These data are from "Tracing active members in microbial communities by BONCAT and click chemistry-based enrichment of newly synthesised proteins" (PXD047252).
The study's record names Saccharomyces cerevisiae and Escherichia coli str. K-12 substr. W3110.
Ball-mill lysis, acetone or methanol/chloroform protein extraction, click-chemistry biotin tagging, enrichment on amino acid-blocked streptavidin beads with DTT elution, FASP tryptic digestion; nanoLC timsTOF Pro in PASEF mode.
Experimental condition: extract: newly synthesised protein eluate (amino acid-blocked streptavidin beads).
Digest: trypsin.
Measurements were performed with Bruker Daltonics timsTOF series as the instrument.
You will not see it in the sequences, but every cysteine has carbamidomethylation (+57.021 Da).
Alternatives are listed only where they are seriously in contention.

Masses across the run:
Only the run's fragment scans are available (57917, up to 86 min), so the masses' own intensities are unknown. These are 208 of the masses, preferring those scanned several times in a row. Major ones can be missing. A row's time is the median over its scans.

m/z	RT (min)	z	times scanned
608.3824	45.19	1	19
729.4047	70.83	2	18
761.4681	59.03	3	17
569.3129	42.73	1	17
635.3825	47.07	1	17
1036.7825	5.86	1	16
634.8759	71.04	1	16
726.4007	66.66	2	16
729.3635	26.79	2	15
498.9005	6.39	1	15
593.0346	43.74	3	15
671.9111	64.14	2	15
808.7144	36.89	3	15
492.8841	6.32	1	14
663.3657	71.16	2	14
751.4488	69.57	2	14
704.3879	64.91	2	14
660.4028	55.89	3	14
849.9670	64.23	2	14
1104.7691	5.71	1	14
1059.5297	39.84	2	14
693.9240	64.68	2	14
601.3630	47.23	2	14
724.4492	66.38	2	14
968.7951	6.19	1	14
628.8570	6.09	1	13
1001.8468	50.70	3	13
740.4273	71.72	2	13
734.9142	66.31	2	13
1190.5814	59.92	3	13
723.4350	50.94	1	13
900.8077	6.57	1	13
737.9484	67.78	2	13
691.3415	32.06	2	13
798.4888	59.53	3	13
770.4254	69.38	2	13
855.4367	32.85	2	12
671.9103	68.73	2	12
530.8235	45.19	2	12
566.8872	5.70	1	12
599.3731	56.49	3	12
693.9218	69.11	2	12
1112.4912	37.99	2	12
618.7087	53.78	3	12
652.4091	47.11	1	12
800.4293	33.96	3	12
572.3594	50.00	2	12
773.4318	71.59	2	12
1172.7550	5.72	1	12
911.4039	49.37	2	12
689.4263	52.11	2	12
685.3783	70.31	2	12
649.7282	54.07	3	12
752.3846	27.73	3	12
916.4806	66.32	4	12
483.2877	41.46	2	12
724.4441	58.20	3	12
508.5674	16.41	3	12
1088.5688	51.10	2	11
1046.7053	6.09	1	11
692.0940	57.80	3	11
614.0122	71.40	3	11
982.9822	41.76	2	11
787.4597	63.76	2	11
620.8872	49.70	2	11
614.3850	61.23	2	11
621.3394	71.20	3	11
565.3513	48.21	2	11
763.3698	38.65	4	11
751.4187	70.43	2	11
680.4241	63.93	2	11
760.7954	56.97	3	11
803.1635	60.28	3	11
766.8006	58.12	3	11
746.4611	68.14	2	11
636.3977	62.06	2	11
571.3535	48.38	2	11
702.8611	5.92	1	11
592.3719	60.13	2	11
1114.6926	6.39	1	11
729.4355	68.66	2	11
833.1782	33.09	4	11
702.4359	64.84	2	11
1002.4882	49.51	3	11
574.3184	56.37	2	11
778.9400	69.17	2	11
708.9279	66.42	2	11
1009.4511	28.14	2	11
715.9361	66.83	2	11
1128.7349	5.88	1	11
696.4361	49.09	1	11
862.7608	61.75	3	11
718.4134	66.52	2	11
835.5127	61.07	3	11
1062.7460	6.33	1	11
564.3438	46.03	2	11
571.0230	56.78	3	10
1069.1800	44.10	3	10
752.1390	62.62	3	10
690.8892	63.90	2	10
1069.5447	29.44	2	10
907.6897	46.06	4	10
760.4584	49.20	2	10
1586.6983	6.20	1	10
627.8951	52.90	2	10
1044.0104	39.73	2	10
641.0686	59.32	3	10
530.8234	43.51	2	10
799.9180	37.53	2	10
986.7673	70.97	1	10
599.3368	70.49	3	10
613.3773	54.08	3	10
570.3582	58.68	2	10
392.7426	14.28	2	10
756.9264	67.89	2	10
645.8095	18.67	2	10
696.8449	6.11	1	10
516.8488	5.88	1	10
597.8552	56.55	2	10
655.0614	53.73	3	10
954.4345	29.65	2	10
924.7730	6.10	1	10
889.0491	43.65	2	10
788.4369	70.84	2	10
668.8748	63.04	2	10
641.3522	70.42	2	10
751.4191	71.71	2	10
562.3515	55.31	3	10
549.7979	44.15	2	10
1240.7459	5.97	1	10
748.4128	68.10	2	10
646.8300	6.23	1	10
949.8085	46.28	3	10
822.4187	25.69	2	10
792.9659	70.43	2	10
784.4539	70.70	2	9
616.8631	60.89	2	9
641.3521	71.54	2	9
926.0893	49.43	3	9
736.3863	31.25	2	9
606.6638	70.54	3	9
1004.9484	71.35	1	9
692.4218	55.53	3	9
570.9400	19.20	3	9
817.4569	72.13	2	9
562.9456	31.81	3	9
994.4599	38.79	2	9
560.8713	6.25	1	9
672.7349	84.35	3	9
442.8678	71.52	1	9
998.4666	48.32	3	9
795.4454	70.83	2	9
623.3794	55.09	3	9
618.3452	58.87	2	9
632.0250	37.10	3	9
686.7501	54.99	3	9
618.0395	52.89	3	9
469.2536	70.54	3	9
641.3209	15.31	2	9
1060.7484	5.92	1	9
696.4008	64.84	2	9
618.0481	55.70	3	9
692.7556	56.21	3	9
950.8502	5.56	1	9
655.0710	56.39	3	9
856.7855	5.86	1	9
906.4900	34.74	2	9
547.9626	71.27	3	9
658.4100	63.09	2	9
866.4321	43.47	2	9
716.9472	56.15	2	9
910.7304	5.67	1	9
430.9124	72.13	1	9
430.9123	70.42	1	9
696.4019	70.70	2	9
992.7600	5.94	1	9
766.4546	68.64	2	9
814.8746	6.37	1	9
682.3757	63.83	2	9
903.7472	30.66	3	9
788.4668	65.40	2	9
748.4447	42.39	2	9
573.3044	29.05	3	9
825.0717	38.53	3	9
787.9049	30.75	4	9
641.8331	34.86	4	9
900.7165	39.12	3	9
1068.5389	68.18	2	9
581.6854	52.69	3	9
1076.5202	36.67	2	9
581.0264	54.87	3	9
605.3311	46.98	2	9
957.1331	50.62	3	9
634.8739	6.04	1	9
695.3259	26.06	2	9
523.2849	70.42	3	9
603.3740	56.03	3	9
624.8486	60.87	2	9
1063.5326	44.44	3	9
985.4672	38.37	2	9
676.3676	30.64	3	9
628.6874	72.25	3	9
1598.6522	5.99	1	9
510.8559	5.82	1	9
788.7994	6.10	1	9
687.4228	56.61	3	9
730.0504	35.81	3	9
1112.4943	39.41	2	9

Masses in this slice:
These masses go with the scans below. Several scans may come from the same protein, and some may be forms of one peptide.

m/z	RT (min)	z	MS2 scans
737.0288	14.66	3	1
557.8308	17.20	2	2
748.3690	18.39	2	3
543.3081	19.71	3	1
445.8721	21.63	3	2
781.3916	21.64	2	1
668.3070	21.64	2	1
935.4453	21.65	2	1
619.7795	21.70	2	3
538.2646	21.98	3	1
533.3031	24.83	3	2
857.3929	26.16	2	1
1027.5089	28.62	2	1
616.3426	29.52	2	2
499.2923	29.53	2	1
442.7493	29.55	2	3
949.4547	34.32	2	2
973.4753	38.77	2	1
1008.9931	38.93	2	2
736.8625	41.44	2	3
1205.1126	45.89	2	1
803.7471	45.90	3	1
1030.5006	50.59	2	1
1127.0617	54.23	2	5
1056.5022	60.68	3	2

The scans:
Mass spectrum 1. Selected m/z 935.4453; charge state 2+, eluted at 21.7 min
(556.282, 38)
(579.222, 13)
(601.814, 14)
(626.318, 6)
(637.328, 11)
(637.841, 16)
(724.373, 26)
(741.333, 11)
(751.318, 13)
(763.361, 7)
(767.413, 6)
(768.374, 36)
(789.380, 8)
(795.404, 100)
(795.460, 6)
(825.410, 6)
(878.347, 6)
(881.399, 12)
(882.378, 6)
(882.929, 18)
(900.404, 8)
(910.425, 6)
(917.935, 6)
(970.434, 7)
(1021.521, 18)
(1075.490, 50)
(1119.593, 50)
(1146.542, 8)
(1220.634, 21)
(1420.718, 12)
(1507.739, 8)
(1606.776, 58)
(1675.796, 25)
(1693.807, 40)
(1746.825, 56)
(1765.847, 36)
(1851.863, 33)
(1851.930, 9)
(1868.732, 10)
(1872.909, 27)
Suggested sequence: RAAGEAPAAPQVTAEDASAS
Estimated confidence: 99%
Lower-ranked matches: none close
From: DNA-directed RNA polymerase subunit beta' (rpoC, P0A8T8)
Ion assignments: 795.40 (b9), 1606.78 (b17), 1746.83 (b19-18), 1075.49 (y11), 1119.59 (b12), 1693.81 (b18), 556.28 (b6), 768.37 (b16^2), 724.37 (b8), 1675.80 (b18-18), 1220.63 (b13), 882.93 (b19^2), 601.81 (b13-18^2), 579.22 (y6), 751.32 (y8), 1420.72 (b15), 637.33 (b14-18^2), 767.41 (a9)

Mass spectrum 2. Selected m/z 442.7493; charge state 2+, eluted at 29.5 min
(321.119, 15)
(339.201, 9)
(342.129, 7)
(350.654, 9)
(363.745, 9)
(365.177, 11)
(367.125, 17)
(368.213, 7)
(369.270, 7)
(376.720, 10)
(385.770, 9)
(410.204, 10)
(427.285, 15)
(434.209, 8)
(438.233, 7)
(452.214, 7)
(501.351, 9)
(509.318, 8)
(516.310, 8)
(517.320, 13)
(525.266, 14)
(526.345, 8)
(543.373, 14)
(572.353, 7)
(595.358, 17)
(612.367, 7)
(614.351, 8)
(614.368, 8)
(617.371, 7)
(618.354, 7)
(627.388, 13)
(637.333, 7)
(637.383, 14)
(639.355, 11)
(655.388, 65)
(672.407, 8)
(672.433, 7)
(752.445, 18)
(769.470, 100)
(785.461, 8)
Suggested sequence: DPEVLRR
Estimated confidence: 90%
Lower-ranked matches: none close
From: Uncharacterized tRNA/rRNA methyltransferase YfiF (yfiF, P0AGJ6)
Ion assignments: 769.47 (y6), 655.39 (y5-17), 752.45 (y6-17), 595.36 (internal PEVLR), 427.29 (y3-17), 543.37 (y4), 376.72 (y6-17^2), 526.35 (y4-17), 672.41 (y5), 342.13 (b3)

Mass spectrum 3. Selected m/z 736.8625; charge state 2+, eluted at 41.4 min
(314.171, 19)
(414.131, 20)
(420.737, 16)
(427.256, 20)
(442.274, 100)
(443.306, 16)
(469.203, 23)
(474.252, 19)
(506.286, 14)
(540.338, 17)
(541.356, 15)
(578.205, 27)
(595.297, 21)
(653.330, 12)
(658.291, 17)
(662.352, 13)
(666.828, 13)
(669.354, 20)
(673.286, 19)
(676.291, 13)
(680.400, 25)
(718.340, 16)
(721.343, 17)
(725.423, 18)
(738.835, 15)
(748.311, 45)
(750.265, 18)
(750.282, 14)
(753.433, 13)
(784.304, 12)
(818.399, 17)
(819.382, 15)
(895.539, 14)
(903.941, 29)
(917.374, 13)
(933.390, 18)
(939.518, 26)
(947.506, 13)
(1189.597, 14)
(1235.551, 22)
Suggested sequence: LAELLNAGLGGSDNE
Estimated confidence: 80%
Lower-ranked matches: none close
From: DNA-directed RNA polymerase subunit beta' (rpoC, P0A8T8), if the peptide is right
Ion assignments: 748.31 (y8), 578.21 (y6), 427.26 (b4), 314.17 (b3), 673.29 (y7-18), 933.39 (y10), 725.42 (b7), 540.34 (b5)

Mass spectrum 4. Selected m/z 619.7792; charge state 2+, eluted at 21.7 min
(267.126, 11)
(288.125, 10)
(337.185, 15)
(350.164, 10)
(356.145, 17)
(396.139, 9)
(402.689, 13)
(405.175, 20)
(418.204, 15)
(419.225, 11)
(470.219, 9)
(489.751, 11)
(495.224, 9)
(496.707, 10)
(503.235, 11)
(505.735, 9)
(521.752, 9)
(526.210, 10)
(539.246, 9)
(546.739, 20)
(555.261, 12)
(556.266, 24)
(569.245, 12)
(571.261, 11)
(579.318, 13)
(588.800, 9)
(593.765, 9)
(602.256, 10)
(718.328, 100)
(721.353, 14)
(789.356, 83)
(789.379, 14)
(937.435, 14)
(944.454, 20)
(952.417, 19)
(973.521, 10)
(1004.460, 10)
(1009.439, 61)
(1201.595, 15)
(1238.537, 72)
Suggested sequence: AGTGYAYHQDR
Estimated confidence: 99%
Lower-ranked matches: none close
From: DNA-directed RNA polymerase subunit beta' (rpoC, P0A8T8)
Ion assignments: 718.33 (y5), 789.36 (y6), 1009.44 (y8), 546.74 (y9-18^2), 952.42 (y7), 418.20 (y3), 555.26 (y4), 496.71 (y8-17^2)

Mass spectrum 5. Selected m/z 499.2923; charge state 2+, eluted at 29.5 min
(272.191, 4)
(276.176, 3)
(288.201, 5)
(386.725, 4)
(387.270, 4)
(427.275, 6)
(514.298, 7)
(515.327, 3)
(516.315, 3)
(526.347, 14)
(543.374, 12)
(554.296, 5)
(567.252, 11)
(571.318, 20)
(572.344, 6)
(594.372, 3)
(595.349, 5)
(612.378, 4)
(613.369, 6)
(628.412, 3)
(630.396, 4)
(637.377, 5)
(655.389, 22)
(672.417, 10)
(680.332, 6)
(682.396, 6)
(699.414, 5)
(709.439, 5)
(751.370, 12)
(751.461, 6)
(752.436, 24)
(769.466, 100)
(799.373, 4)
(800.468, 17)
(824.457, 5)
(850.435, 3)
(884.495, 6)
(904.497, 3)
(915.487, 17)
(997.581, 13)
Relative to scan 2, the neutral mass is about 113.09 Da heavier. The peaks in common include that scan's y4, y5 and y6.
Suggested sequence: IDPEVLRR
Estimated confidence: 99%
Lower-ranked matches: none close
From: Uncharacterized tRNA/rRNA methyltransferase YfiF (yfiF, P0AGJ6)
Ion assignments: 769.47 (y6), 752.44 (y6-17), 655.39 (y5-17), 526.35 (y4-17), 997.58 (precursor), 543.37 (y4), 672.42 (y5), 751.46 (y6-18), 427.28 (y3-17), 884.50 (y7), 272.19 (y4^2)

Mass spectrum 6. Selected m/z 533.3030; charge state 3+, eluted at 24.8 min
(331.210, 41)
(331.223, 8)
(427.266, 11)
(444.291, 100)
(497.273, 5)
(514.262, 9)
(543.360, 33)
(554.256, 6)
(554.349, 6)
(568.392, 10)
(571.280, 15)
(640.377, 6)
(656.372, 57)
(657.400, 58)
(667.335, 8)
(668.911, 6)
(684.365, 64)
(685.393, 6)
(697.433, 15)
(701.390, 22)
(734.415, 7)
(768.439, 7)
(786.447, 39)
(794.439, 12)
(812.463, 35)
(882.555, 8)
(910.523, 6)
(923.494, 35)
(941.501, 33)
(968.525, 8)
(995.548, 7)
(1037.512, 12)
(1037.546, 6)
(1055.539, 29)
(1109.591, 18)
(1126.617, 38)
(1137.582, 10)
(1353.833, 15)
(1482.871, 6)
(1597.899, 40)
Suggested sequence: DELRGLKENVIVGR
Estimated confidence: 99%
Lower-ranked matches: none close
From: DNA-directed RNA polymerase subunit beta' (rpoC, P0A8T8)
Ion assignments: 444.29 (y4), 684.37 (b6), 657.40 (y6), 656.37 (a6), 331.21 (y3), 1597.90 (precursor), 786.45 (y7), 923.49 (b8-18), 812.46 (b7), 941.50 (b8), 543.36 (y5), 1055.54 (b9), 571.28 (b5), 1353.83 (y12), 794.44 (b7-18), 427.27 (y4-17), 1137.58 (b10-17), 514.26 (b4), 667.34 (b6-17), 768.44 (y7-18), 1482.87 (y13), 1037.55 (b9-18), 668.91 (y12-17^2), 640.38 (y6-17), 554.26 (b5-17)

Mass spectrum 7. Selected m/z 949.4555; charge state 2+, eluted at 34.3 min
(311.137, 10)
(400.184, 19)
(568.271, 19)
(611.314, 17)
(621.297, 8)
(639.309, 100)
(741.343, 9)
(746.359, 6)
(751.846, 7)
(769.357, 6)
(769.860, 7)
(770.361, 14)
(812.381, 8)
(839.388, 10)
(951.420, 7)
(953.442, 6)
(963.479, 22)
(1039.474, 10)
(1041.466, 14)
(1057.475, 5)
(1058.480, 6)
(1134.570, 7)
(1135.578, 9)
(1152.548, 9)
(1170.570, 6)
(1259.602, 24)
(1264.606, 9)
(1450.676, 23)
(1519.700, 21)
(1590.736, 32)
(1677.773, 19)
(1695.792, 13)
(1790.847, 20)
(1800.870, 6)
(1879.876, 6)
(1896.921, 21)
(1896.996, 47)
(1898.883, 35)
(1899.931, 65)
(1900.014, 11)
Suggested sequence: AAGEAPAAPQVTAEDASASLA
Estimated confidence: 90%
Lower-ranked matches: none close
From: DNA-directed RNA polymerase subunit beta' (rpoC, P0A8T8)
Ion assignments: 639.31 (b8), 1590.74 (b18-18), 1259.60 (y13), 1450.68 (b16), 963.48 (b11), 1519.70 (b17-18), 1790.85 (b20-18), 568.27 (b7), 400.18 (b5), 1677.77 (b19-18), 611.31 (a8), 1695.79 (b19), 311.14 (b4-18), 1264.61 (b14), 1135.58 (b13), 621.30 (b8-18)

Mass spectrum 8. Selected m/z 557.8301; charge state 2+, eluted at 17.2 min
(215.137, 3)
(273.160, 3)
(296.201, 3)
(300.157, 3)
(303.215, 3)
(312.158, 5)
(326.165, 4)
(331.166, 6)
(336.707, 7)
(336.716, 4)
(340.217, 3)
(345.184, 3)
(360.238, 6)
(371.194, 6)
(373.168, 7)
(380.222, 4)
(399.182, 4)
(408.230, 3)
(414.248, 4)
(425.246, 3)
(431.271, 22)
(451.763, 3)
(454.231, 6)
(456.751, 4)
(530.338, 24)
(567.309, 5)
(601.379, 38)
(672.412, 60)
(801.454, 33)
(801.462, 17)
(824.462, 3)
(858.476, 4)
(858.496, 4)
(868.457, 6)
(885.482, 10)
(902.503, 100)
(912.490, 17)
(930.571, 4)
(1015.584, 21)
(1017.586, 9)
Suggested sequence: VLTEAAVAGKR
Estimated confidence: 99%
Lower-ranked matches: none close
From: DNA-directed RNA polymerase subunit beta' (rpoC, P0A8T8)
Ion assignments: 902.50 (y9), 672.41 (y7), 601.38 (y6), 801.45 (y8), 530.34 (y5), 431.27 (y4), 1015.58 (y10), 885.48 (y9-17), 373.17 (internal TEAA), 336.71 (y7^2), 360.24 (y3), 371.19 (internal EAAV), 567.31 (b6-18), 414.25 (y4-17), 303.22 (y2), 215.14 (internal LT)

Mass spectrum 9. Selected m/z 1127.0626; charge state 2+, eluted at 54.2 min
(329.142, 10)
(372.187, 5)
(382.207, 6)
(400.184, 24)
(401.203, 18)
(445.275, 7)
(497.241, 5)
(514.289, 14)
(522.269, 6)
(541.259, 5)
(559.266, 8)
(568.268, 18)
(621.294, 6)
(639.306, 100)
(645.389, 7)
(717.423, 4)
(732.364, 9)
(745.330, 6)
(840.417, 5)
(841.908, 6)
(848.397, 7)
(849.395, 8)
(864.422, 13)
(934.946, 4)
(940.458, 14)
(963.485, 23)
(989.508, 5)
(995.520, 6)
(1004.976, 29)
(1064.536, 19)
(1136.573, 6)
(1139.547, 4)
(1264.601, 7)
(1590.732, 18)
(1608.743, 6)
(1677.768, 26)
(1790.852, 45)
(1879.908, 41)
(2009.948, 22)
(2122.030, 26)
Compared with scan 7, this peptide measures about 355.21 Da heavier. Recurring here: scan 7's b5, b7, b8, b11 and b14.
Suggested sequence: AAGEAPAAPQVTAEDASASLAELL
Estimated confidence: 99%
Lower-ranked matches: none close
From: DNA-directed RNA polymerase subunit beta' (rpoC, P0A8T8)
Ion assignments: 639.31 (b8), 1790.85 (b20-18), 1879.91 (b21), 2122.03 (b23), 1677.77 (b19-18), 400.18 (b5), 963.49 (b11), 1064.54 (b12), 401.20 (internal VTAE), 1590.73 (b18-18), 568.27 (b7), 864.42 (b10), 329.14 (b4), 645.39 (y6), 1264.60 (b14), 621.29 (b8-18), 1608.74 (b18), 989.51 (y10), 372.19 (a5), 497.24 (b6)

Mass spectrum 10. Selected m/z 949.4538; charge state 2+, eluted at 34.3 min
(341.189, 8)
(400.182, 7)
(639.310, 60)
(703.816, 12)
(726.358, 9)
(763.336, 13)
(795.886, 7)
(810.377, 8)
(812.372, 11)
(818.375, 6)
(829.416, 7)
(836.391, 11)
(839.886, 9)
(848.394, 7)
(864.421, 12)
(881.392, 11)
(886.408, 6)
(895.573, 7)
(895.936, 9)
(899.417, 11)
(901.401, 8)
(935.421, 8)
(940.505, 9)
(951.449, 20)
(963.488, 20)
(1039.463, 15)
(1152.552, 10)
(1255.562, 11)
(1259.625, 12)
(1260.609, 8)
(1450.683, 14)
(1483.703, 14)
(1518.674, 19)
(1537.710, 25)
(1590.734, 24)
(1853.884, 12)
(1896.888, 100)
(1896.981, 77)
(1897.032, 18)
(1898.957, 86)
Same precursor as scan 7 and at about the same time. The peaks in common include that scan's b5, b8, b11 and b16.
Suggested sequence: AAGEAPAAPQVTAEDASASLA
Estimated confidence: 90%
Lower-ranked matches: none close
From: DNA-directed RNA polymerase subunit beta' (rpoC, P0A8T8)
Ion assignments: 639.31 (b8), 1537.71 (b17), 1590.73 (b18-18), 963.49 (b11), 1450.68 (b16), 864.42 (b10), 935.42 (y10), 400.18 (b5)

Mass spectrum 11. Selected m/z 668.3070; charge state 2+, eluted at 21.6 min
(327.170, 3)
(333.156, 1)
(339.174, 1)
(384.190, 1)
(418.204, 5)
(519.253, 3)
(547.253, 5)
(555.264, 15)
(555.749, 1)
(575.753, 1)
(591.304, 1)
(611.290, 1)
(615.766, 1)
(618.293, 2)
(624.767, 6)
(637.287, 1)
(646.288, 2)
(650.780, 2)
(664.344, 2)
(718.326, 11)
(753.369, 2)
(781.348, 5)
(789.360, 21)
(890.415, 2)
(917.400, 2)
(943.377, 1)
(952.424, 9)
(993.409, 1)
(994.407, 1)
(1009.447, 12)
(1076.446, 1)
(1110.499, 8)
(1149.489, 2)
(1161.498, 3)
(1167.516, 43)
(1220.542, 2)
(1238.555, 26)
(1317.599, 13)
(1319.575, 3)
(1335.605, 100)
Compared with scan 4, this peptide measures about 97.06 Da heavier. Recurring here: scan 4's y3, y4, y5, y6, y7 and y8.
Suggested sequence: PAGTGYAYHQDR
Estimated confidence: 99%
Lower-ranked matches: none close
From: DNA-directed RNA polymerase subunit beta' (rpoC, P0A8T8)
Ion assignments: 1335.61 (precursor), 1167.52 (y10), 1238.56 (y11), 789.36 (y6), 555.26 (y4), 1009.45 (y8), 718.33 (y5), 952.42 (y7), 1110.50 (y9), 547.25 (b6), 781.35 (b8), 418.20 (y3), 519.25 (a6), 1161.50 (b11), 327.17 (b4), 618.29 (b7), 1220.54 (y11-18), 1149.49 (y10-18), 555.75 (y9^2), 384.19 (b5), 575.75 (y10-17^2)

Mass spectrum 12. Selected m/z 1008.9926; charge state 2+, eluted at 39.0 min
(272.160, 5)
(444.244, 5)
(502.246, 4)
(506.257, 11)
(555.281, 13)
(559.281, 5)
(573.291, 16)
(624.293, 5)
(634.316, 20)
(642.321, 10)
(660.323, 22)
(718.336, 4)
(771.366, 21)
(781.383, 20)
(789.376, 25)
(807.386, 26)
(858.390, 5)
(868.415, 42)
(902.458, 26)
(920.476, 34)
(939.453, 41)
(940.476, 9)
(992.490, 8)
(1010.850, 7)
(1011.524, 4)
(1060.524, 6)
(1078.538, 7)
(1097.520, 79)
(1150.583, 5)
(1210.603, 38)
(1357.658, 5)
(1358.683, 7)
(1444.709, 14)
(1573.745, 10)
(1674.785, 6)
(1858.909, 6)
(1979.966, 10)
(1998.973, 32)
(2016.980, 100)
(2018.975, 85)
Suggested sequence: ASLATESFISAASFQETTR
Estimated confidence: 99%
Lower-ranked matches: none close
From: DNA-directed RNA polymerase subunit beta' (rpoC, P0A8T8)
Ion assignments: 2016.98 (precursor), 1097.52 (y10), 868.42 (y7), 939.45 (y8), 1210.60 (y11), 920.48 (b9), 902.46 (b9-18), 807.39 (b8), 789.38 (b8-18), 660.32 (b7), 634.32 (y5), 781.38 (y6), 573.29 (b6), 1444.71 (y13), 555.28 (b6-18), 506.26 (y4), 1573.75 (y14), 1078.54 (b11), 1858.91 (y17), 1060.52 (b11-18), 1674.79 (y15), 444.24 (b5), 272.16 (b3)

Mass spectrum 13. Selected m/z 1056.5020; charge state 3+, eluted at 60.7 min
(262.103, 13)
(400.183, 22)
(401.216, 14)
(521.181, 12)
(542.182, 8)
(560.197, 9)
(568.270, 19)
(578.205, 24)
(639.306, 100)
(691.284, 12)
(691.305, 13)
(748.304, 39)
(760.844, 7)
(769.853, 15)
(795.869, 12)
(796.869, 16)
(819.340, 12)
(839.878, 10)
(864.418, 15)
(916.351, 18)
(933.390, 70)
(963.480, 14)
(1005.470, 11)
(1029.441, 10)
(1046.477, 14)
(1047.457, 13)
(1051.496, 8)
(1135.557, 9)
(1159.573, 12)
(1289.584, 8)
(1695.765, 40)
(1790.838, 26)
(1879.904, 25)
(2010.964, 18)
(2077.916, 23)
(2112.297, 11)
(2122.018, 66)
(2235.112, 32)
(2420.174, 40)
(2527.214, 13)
Relative to scan 9, this peptide measures about 914.37 Da heavier. The peaks in common include scan 9's b5, b7, b8, b10, b11, b21 and b23.
Suggested sequence: AAGEAPAAPQVTAEDASASLAELLNAGLGGSDNE
Estimated confidence: 99%
Lower-ranked matches: none close
From: DNA-directed RNA polymerase subunit beta' (rpoC, P0A8T8)
Ion assignments: 639.31 (b8), 933.39 (y10), 2122.02 (b23), 1695.77 (b19), 2420.17 (b26), 748.30 (y8), 2235.11 (b24), 1790.84 (b20-18), 1879.90 (b21), 578.21 (y6), 400.18 (b5), 568.27 (b7), 916.35 (y10-17), 864.42 (b10), 963.48 (b11), 1046.48 (y11), 262.10 (y2), 521.18 (y5), 819.34 (y9), 691.28 (y7), 1159.57 (y12), 1029.44 (y11-17), 560.20 (y6-18), 1135.56 (b13)

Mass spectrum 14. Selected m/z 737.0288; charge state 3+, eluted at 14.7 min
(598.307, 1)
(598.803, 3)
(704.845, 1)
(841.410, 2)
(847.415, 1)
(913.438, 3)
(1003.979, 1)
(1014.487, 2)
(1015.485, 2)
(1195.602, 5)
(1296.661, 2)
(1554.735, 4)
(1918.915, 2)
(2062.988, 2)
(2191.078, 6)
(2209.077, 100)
Suggested sequence: TVSRAPGDETPEKADHGGISGK
Estimated confidence: 90%
Lower-ranked matches: none close
From: Uncharacterized tRNA/rRNA methyltransferase YfiF (yfiF, P0AGJ6)
Ion assignments: 2209.08 (precursor), 1195.60 (y12), 1554.74 (b15), 913.44 (b9), 1015.49 (b10 M+1), 1014.49 (b10), 1918.92 (b19), 2062.99 (b21), 1296.66 (y13), 841.41 (y9), 704.85 (y14-17^2), 598.31 (y12^2)

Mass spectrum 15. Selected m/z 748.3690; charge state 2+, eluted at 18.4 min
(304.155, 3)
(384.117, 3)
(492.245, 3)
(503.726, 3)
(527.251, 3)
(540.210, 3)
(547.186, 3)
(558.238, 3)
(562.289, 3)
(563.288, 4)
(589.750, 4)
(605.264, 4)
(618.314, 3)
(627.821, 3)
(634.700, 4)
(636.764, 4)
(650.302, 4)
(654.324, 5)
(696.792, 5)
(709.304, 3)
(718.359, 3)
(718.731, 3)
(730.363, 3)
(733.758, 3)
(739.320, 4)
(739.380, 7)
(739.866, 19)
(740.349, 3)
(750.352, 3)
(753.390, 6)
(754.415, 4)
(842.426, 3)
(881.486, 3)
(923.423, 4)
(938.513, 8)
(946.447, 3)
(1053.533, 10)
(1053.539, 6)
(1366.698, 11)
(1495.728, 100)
Suggested sequence: ELEAN[Deamidated]GKVGATYSR
Estimated confidence: 90%
Lower-ranked matches: none close
From: DNA-directed RNA polymerase subunit beta' (rpoC, P0A8T8)
Ion assignments: 739.87 (precursor-17^2), 1366.70 (y13), 1053.53 (y10), 938.51 (y9), 753.39 (y7), 654.32 (y6), 881.49 (y8), 842.43 (b8), 558.24 (b5)

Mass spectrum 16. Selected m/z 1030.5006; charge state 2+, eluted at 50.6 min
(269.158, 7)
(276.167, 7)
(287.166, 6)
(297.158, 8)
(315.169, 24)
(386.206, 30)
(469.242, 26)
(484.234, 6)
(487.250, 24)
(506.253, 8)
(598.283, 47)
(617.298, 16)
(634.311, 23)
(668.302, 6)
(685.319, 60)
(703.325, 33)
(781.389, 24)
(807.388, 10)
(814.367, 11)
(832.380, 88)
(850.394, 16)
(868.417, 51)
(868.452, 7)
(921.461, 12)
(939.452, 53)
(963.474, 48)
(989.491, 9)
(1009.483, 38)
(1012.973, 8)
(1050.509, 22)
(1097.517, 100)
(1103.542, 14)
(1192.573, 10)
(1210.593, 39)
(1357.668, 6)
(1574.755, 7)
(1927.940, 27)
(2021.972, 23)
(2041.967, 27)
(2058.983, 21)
Compared with scan 12, the neutral mass is about 43.02 Da heavier. Shared peaks include scan 12's y4, y5, y6, y7, y8, y10 and y11. Moved by the same mass: that scan's b3 to 315.17, b5 to 487.25, b7 to 703.33, b8 to 850.39, b9 to 963.47.
Suggested sequence: [Carbamyl]-ASLATESFISAASFQETTR
Estimated confidence: 90%
Lower-ranked matches: none close
From: DNA-directed RNA polymerase subunit beta' (rpoC, P0A8T8)
Ion assignments: 1097.52 (y10), 832.38 (b8-18), 685.32 (b7-18), 939.45 (y8), 868.42 (y7), 963.47 (b9), 598.28 (b6-18), 1210.59 (y11), 703.33 (b7), 386.21 (b4), 1927.94 (y18-18), 469.24 (b5-18), 781.39 (y6), 315.17 (b3), 487.25 (b5), 634.31 (y5), 1050.51 (b10), 617.30 (y5-17), 850.39 (b8), 1103.54 (b11-18), 921.46 (y8-18), 1192.57 (b12), 506.25 (y4), 297.16 (b3-18), 276.17 (y2), 287.17 (a3), 1357.67 (y12)

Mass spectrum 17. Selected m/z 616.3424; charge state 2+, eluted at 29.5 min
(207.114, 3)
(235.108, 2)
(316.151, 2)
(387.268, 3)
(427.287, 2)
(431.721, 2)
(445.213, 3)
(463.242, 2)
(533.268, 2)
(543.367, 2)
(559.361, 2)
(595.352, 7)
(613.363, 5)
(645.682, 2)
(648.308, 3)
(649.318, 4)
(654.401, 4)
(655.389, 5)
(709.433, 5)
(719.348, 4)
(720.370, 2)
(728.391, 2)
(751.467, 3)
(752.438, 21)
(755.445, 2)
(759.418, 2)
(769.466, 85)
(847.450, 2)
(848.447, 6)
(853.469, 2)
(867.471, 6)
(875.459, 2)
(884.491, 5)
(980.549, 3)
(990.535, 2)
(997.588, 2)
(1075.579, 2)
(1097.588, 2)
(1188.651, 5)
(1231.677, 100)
Against scan 5, this peptide measures about 234.10 Da heavier. Shared peaks include that scan's y4, y6 and y7.
Suggested sequence: SFIDPEVLRR
Estimated confidence: 90%
Lower-ranked matches: none close
From: Uncharacterized tRNA/rRNA methyltransferase YfiF (yfiF, P0AGJ6)
Ion assignments: 1231.68 (precursor), 769.47 (y6), 752.44 (y6-17), 595.35 (internal PEVLR), 867.47 (y7-17), 655.39 (y5-17), 884.49 (y7), 654.40 (y5-18), 207.11 (a2), 980.55 (y8-17), 445.21 (b4-18), 751.47 (y6-18), 543.37 (y4), 235.11 (b2), 997.59 (y8)

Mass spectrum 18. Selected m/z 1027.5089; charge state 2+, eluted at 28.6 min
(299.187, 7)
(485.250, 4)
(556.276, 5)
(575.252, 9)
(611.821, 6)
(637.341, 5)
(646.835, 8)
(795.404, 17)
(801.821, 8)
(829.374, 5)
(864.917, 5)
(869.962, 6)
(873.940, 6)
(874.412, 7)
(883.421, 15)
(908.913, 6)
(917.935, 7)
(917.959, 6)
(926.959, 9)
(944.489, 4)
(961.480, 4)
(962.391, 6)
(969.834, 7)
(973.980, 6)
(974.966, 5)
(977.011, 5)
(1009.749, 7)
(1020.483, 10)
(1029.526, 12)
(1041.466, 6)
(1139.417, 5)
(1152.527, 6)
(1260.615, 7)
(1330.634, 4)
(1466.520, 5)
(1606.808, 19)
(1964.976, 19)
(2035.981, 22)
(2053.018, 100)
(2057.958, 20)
Against scan 1, this peptide measures about 184.13 Da heavier. Recurring here: that scan's b6, b9 and b17.
Suggested sequence: RAAGEAPAAPQVTAEDASASLA
Estimated confidence: 80%
Lower-ranked matches: none close
From: DNA-directed RNA polymerase subunit beta' (rpoC, P0A8T8), if the peptide is right
Ion assignments: 1606.81 (b17), 1964.98 (b21), 795.40 (b9), 299.19 (b3), 874.41 (b19-17^2), 917.94 (b20-17^2), 973.98 (b21-18^2), 873.94 (b19-18^2), 637.34 (b14-18^2), 556.28 (b6), 1330.63 (y14), 485.25 (b5)

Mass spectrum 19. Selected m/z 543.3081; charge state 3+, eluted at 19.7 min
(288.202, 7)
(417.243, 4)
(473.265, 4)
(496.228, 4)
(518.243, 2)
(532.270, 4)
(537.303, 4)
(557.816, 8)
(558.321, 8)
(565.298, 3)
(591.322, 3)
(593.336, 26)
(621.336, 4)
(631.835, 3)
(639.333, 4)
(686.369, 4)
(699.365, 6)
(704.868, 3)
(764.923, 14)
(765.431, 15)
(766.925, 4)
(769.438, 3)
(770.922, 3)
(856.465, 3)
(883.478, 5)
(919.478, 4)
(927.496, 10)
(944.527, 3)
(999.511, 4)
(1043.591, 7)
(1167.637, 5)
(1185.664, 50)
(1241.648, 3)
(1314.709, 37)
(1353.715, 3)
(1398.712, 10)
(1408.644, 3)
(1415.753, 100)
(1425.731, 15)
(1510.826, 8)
Against scan 8, this peptide measures about 513.26 Da heavier. Shifted by that mass, divided by the ion's charge: that scan's y4 to 944.53 (y8 here), y5 to 1043.59 (y9 here), y7 to 1185.66 (y11 here), y7^2 to 593.34 (y11^2 here), y8 to 1314.71 (y12 here).
Suggested sequence: VLTEAAVAGKRDELR
Estimated confidence: 99%
Lower-ranked matches: none close
From: DNA-directed RNA polymerase subunit beta' (rpoC, P0A8T8)
Ion assignments: 1415.75 (y13), 1185.66 (y11), 1314.71 (y12), 593.34 (y11^2), 765.43 (y14^2 M+1), 764.92 (y14^2), 927.50 (y8-17), 558.32 (y10^2 M+1), 557.82 (y10^2), 1510.83 (y14-18), 1043.59 (y9), 288.20 (y2), 417.24 (y3), 537.30 (precursor-18^3), 532.27 (y4), 944.53 (y8), 856.47 (y7-17)

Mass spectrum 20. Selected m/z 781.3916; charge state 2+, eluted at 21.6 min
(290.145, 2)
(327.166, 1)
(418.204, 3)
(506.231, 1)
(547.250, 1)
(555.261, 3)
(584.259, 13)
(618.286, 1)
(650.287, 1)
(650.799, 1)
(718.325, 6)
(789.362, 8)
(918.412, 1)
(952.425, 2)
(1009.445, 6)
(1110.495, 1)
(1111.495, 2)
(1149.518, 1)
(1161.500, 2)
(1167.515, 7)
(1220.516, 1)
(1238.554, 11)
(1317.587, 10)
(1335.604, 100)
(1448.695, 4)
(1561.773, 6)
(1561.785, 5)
Relative to scan 11, the neutral mass is about 226.17 Da heavier. Recurring here: that scan's y4, y5, y6, y7, y8, y9, y10 and y11.
Suggested sequence: LIPAGTGYAYHQDR
Estimated confidence: 99%
Lower-ranked matches: none close
From: DNA-directed RNA polymerase subunit beta' (rpoC, P0A8T8)
Ion assignments: 1335.60 (y12), 584.26 (y10^2), 1238.55 (y11), 1317.59 (y12-18), 789.36 (y6), 1167.52 (y10), 1009.45 (y8), 718.33 (y5), 1561.77 (precursor), 1448.70 (y13), 555.26 (y4), 418.20 (y3), 952.43 (y7), 290.15 (y2), 1111.50 (y9 M+1), 327.17 (internal PAGT), 1110.50 (y9), 547.25 (internal PAGTGY)

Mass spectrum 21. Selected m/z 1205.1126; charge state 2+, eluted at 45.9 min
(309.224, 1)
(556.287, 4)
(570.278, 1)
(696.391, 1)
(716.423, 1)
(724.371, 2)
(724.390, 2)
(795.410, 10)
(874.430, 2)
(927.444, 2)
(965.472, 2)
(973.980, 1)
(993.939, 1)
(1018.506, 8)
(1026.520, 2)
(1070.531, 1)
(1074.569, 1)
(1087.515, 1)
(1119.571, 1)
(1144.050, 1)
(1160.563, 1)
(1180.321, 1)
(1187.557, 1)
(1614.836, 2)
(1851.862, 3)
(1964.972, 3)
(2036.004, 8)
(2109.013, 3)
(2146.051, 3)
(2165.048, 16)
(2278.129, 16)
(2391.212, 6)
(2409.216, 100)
Relative to scan 9, the neutral mass is about 156.10 Da heavier. Shifted by that mass: that scan's b5 to 556.29 (b6 here), b7 to 724.37 (b8 here), b8 to 795.41 (b9 here), b11 to 1119.57 (b12 here), b21 to 2036.00 (b22 here).
Suggested sequence: RAAGEAPAAPQVTAEDASASLAELL
Estimated confidence: 90%
Lower-ranked matches: none close
From: DNA-directed RNA polymerase subunit beta' (rpoC, P0A8T8)
Ion assignments: 2409.22 (precursor), 2165.05 (b23), 2278.13 (b24), 795.41 (b9), 2036.00 (b22), 1018.51 (b22^2), 556.29 (b6), 1851.86 (b20), 1964.97 (b21), 1614.84 (y16), 724.37 (b8), 874.43 (b19-17^2), 716.42 (y7), 1119.57 (b12), 973.98 (b21-18^2)

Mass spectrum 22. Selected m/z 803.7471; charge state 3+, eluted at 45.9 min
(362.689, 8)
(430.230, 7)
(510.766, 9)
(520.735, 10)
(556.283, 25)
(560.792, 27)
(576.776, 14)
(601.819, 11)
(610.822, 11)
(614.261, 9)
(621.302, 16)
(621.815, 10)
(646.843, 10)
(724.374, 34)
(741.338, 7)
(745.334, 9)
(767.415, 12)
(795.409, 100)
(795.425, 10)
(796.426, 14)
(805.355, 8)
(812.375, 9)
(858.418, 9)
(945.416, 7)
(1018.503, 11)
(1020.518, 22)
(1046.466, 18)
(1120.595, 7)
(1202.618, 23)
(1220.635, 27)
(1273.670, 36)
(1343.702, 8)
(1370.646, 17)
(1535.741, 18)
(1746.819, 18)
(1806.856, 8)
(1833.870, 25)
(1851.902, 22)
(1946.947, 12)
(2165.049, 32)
The same neutral mass as scan 21, at another charge and at about the same time. Recurring here: that scan's b6, b8, b9, b22^2 and b23.
Suggested sequence: RAAGEAPAAPQVTAEDASASLAELL
Estimated confidence: 90%
Lower-ranked matches: none close
From: DNA-directed RNA polymerase subunit beta' (rpoC, P0A8T8)
Ion assignments: 795.41 (b9), 1273.67 (b14-18), 724.37 (b8), 2165.05 (b23), 1220.64 (b13), 1833.87 (b20-18), 556.28 (b6), 1202.62 (b13-18), 1020.52 (b11), 1535.74 (b16), 1946.95 (b21-18), 767.42 (a9), 1018.50 (b22^2), 601.82 (b13-18^2), 610.82 (b13^2), 510.77 (b11^2), 362.69 (b8^2)

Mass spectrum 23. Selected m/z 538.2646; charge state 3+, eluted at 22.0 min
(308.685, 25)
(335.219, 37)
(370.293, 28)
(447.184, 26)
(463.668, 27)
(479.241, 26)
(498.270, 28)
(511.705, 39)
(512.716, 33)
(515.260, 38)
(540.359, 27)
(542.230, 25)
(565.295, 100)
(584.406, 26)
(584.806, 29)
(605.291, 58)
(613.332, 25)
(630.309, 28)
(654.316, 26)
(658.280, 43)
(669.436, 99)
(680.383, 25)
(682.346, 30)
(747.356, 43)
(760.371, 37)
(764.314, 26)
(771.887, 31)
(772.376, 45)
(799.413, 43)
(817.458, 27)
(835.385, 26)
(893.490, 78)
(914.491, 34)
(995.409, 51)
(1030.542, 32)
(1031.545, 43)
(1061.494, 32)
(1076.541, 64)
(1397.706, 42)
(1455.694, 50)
Suggested sequence: ASGTEHHGGVCFLIK
Estimated confidence: 90%
Lower-ranked matches: none close
From: Uncharacterized tRNA/rRNA methyltransferase YfiF (yfiF, P0AGJ6)
Ion assignments: 893.49 (y8), 1397.71 (y12), 1030.54 (y9), 680.38 (y5)

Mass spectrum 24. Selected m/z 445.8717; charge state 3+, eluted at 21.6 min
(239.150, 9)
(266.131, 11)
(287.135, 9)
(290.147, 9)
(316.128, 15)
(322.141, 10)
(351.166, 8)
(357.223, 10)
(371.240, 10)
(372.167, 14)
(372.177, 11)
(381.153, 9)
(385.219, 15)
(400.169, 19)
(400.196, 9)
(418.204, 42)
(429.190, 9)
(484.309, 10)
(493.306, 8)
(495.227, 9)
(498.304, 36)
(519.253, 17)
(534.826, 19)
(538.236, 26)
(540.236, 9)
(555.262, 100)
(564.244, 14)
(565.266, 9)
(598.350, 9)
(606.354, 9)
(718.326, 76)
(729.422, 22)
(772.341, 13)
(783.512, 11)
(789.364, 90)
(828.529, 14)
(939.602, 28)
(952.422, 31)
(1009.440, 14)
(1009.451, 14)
Same neutral mass as scan 11, in a different charge state and at about the same time. The peaks in common include that scan's y3, y4, y5, y6, y7 and y8.
Suggested sequence: PAGTGYAYHQDR
Estimated confidence: 99%
Lower-ranked matches: none close
From: DNA-directed RNA polymerase subunit beta' (rpoC, P0A8T8)
Ion assignments: 555.26 (y4), 789.36 (y6), 718.33 (y5), 418.20 (y3), 952.42 (y7), 538.24 (y4-17), 372.17 (internal AYH), 1009.45 (y8), 772.34 (y6-17), 322.14 (internal TGY), 429.19 (internal YHQ), 400.20 (y3-18), 290.15 (y2), 287.14 (internal AGTG), 381.15 (internal HQD)

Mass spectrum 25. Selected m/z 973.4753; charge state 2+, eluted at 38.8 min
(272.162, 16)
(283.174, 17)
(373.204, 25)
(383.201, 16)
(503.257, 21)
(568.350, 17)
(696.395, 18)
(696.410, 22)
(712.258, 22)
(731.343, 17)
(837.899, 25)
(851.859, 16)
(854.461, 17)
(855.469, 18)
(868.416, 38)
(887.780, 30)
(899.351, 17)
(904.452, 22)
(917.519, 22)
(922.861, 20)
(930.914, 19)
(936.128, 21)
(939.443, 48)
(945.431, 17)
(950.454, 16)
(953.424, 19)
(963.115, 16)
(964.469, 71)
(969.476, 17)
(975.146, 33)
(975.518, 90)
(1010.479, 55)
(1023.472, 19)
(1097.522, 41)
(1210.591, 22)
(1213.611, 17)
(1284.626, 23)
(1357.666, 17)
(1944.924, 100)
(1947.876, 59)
Relative to scan 12, the neutral mass is about 71.03 Da lighter. Recurring here: scan 12's y7, y8, y10 and y11. Shifted by that mass: that scan's b5 to 373.20 (b4 here).
Suggested sequence: SLATESFISAASFQETTR
Estimated confidence: 90%
Lower-ranked matches: none close
From: DNA-directed RNA polymerase subunit beta' (rpoC, P0A8T8)
Ion assignments: 964.47 (precursor-18^2), 1010.48 (y9), 939.44 (y8), 1097.52 (y10), 868.42 (y7), 837.90 (y15^2), 373.20 (b4), 1210.59 (y11), 1357.67 (y12), 272.16 (b3)

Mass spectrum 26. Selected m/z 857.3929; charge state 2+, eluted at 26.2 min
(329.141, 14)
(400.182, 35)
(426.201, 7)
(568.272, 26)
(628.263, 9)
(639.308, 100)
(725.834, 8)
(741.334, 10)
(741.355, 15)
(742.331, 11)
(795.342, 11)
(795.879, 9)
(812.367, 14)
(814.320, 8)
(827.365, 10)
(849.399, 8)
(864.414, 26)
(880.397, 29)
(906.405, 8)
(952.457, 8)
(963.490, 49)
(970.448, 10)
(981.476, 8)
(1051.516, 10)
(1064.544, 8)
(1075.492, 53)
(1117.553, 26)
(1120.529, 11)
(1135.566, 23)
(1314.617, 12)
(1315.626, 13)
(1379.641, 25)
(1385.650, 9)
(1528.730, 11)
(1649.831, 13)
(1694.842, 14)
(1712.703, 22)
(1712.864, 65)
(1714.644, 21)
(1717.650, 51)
Against scan 1, the neutral mass is about 156.10 Da lighter. Shared peaks include scan 1's y11. Moved by the same mass: scan 1's b6 to 400.18 (b5 here), b8 to 568.27 (b7 here), b9 to 639.31 (b8 here), b12 to 963.49 (b11 here), b13 to 1064.54 (b12 here).
Suggested sequence: AAGEAPAAPQVTAEDASAS
Estimated confidence: 99%
Lower-ranked matches: none close
From: DNA-directed RNA polymerase subunit beta' (rpoC, P0A8T8)
Ion assignments: 639.31 (b8), 1075.49 (y11), 963.49 (b11), 400.18 (b5), 1117.55 (b13-18), 568.27 (b7), 864.41 (b10), 1379.64 (b15), 1135.57 (b13), 329.14 (b4), 1315.63 (y14 M+1), 1314.62 (y14), 1385.65 (y15), 1064.54 (b12)

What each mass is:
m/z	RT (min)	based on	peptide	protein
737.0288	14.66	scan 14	TVSRAPGDETPEKADHGGISGK	yfiF
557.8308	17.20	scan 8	VLTEAAVAGKR	rpoC
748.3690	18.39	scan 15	ELEAN[Deamidated]GKVGATYSR	rpoC
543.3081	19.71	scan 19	VLTEAAVAGKRDELR	rpoC
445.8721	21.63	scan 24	PAGTGYAYHQDR	rpoC
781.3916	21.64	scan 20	LIPAGTGYAYHQDR	rpoC
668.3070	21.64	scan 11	PAGTGYAYHQDR	rpoC
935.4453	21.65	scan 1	RAAGEAPAAPQVTAEDASAS	rpoC
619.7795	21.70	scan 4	AGTGYAYHQDR	rpoC
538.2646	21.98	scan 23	ASGTEHHGGVCFLIK	yfiF
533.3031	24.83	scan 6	DELRGLKENVIVGR	rpoC
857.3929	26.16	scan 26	AAGEAPAAPQVTAEDASAS	rpoC
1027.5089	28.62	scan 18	RAAGEAPAAPQVTAEDASASLA (uncertain)	rpoC, if the peptide is right
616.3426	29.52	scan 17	SFIDPEVLRR	yfiF
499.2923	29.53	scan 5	IDPEVLRR	yfiF
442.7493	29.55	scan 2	DPEVLRR	yfiF
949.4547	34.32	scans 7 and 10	AAGEAPAAPQVTAEDASASLA	rpoC
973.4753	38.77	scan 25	SLATESFISAASFQETTR	rpoC
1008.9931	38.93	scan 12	ASLATESFISAASFQETTR	rpoC
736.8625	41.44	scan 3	LAELLNAGLGGSDNE (uncertain)	rpoC, if the peptide is right
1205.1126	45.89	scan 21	RAAGEAPAAPQVTAEDASASLAELL	rpoC
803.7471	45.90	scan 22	RAAGEAPAAPQVTAEDASASLAELL	rpoC
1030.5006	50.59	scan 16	[Carbamyl]-ASLATESFISAASFQETTR	rpoC
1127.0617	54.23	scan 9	AAGEAPAAPQVTAEDASASLAELL	rpoC
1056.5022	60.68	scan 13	AAGEAPAAPQVTAEDASASLAELLNAGLGGSDNE	rpoC

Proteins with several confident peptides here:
- Scans 1, 4, 6, 7, 8, 9, 10, 11, 12, 13, 15, 16, 19, 20, 21, 22, 24, 25 and 26: 15 peptides of DNA-directed RNA polymerase subunit beta' (rpoC, P0A8T8). These scans cover residues 1291-1304, 1312-1369 and 1373-1407 of its 1407 residues. Scans 3 and 18 may belong here too.
- Scans 2, 5, 14, 17 and 23: 5 peptides of Uncharacterized tRNA/rRNA methyltransferase YfiF (yfiF, P0AGJ6). These scans cover residues 71-102 and 165-179 of its 345 residues.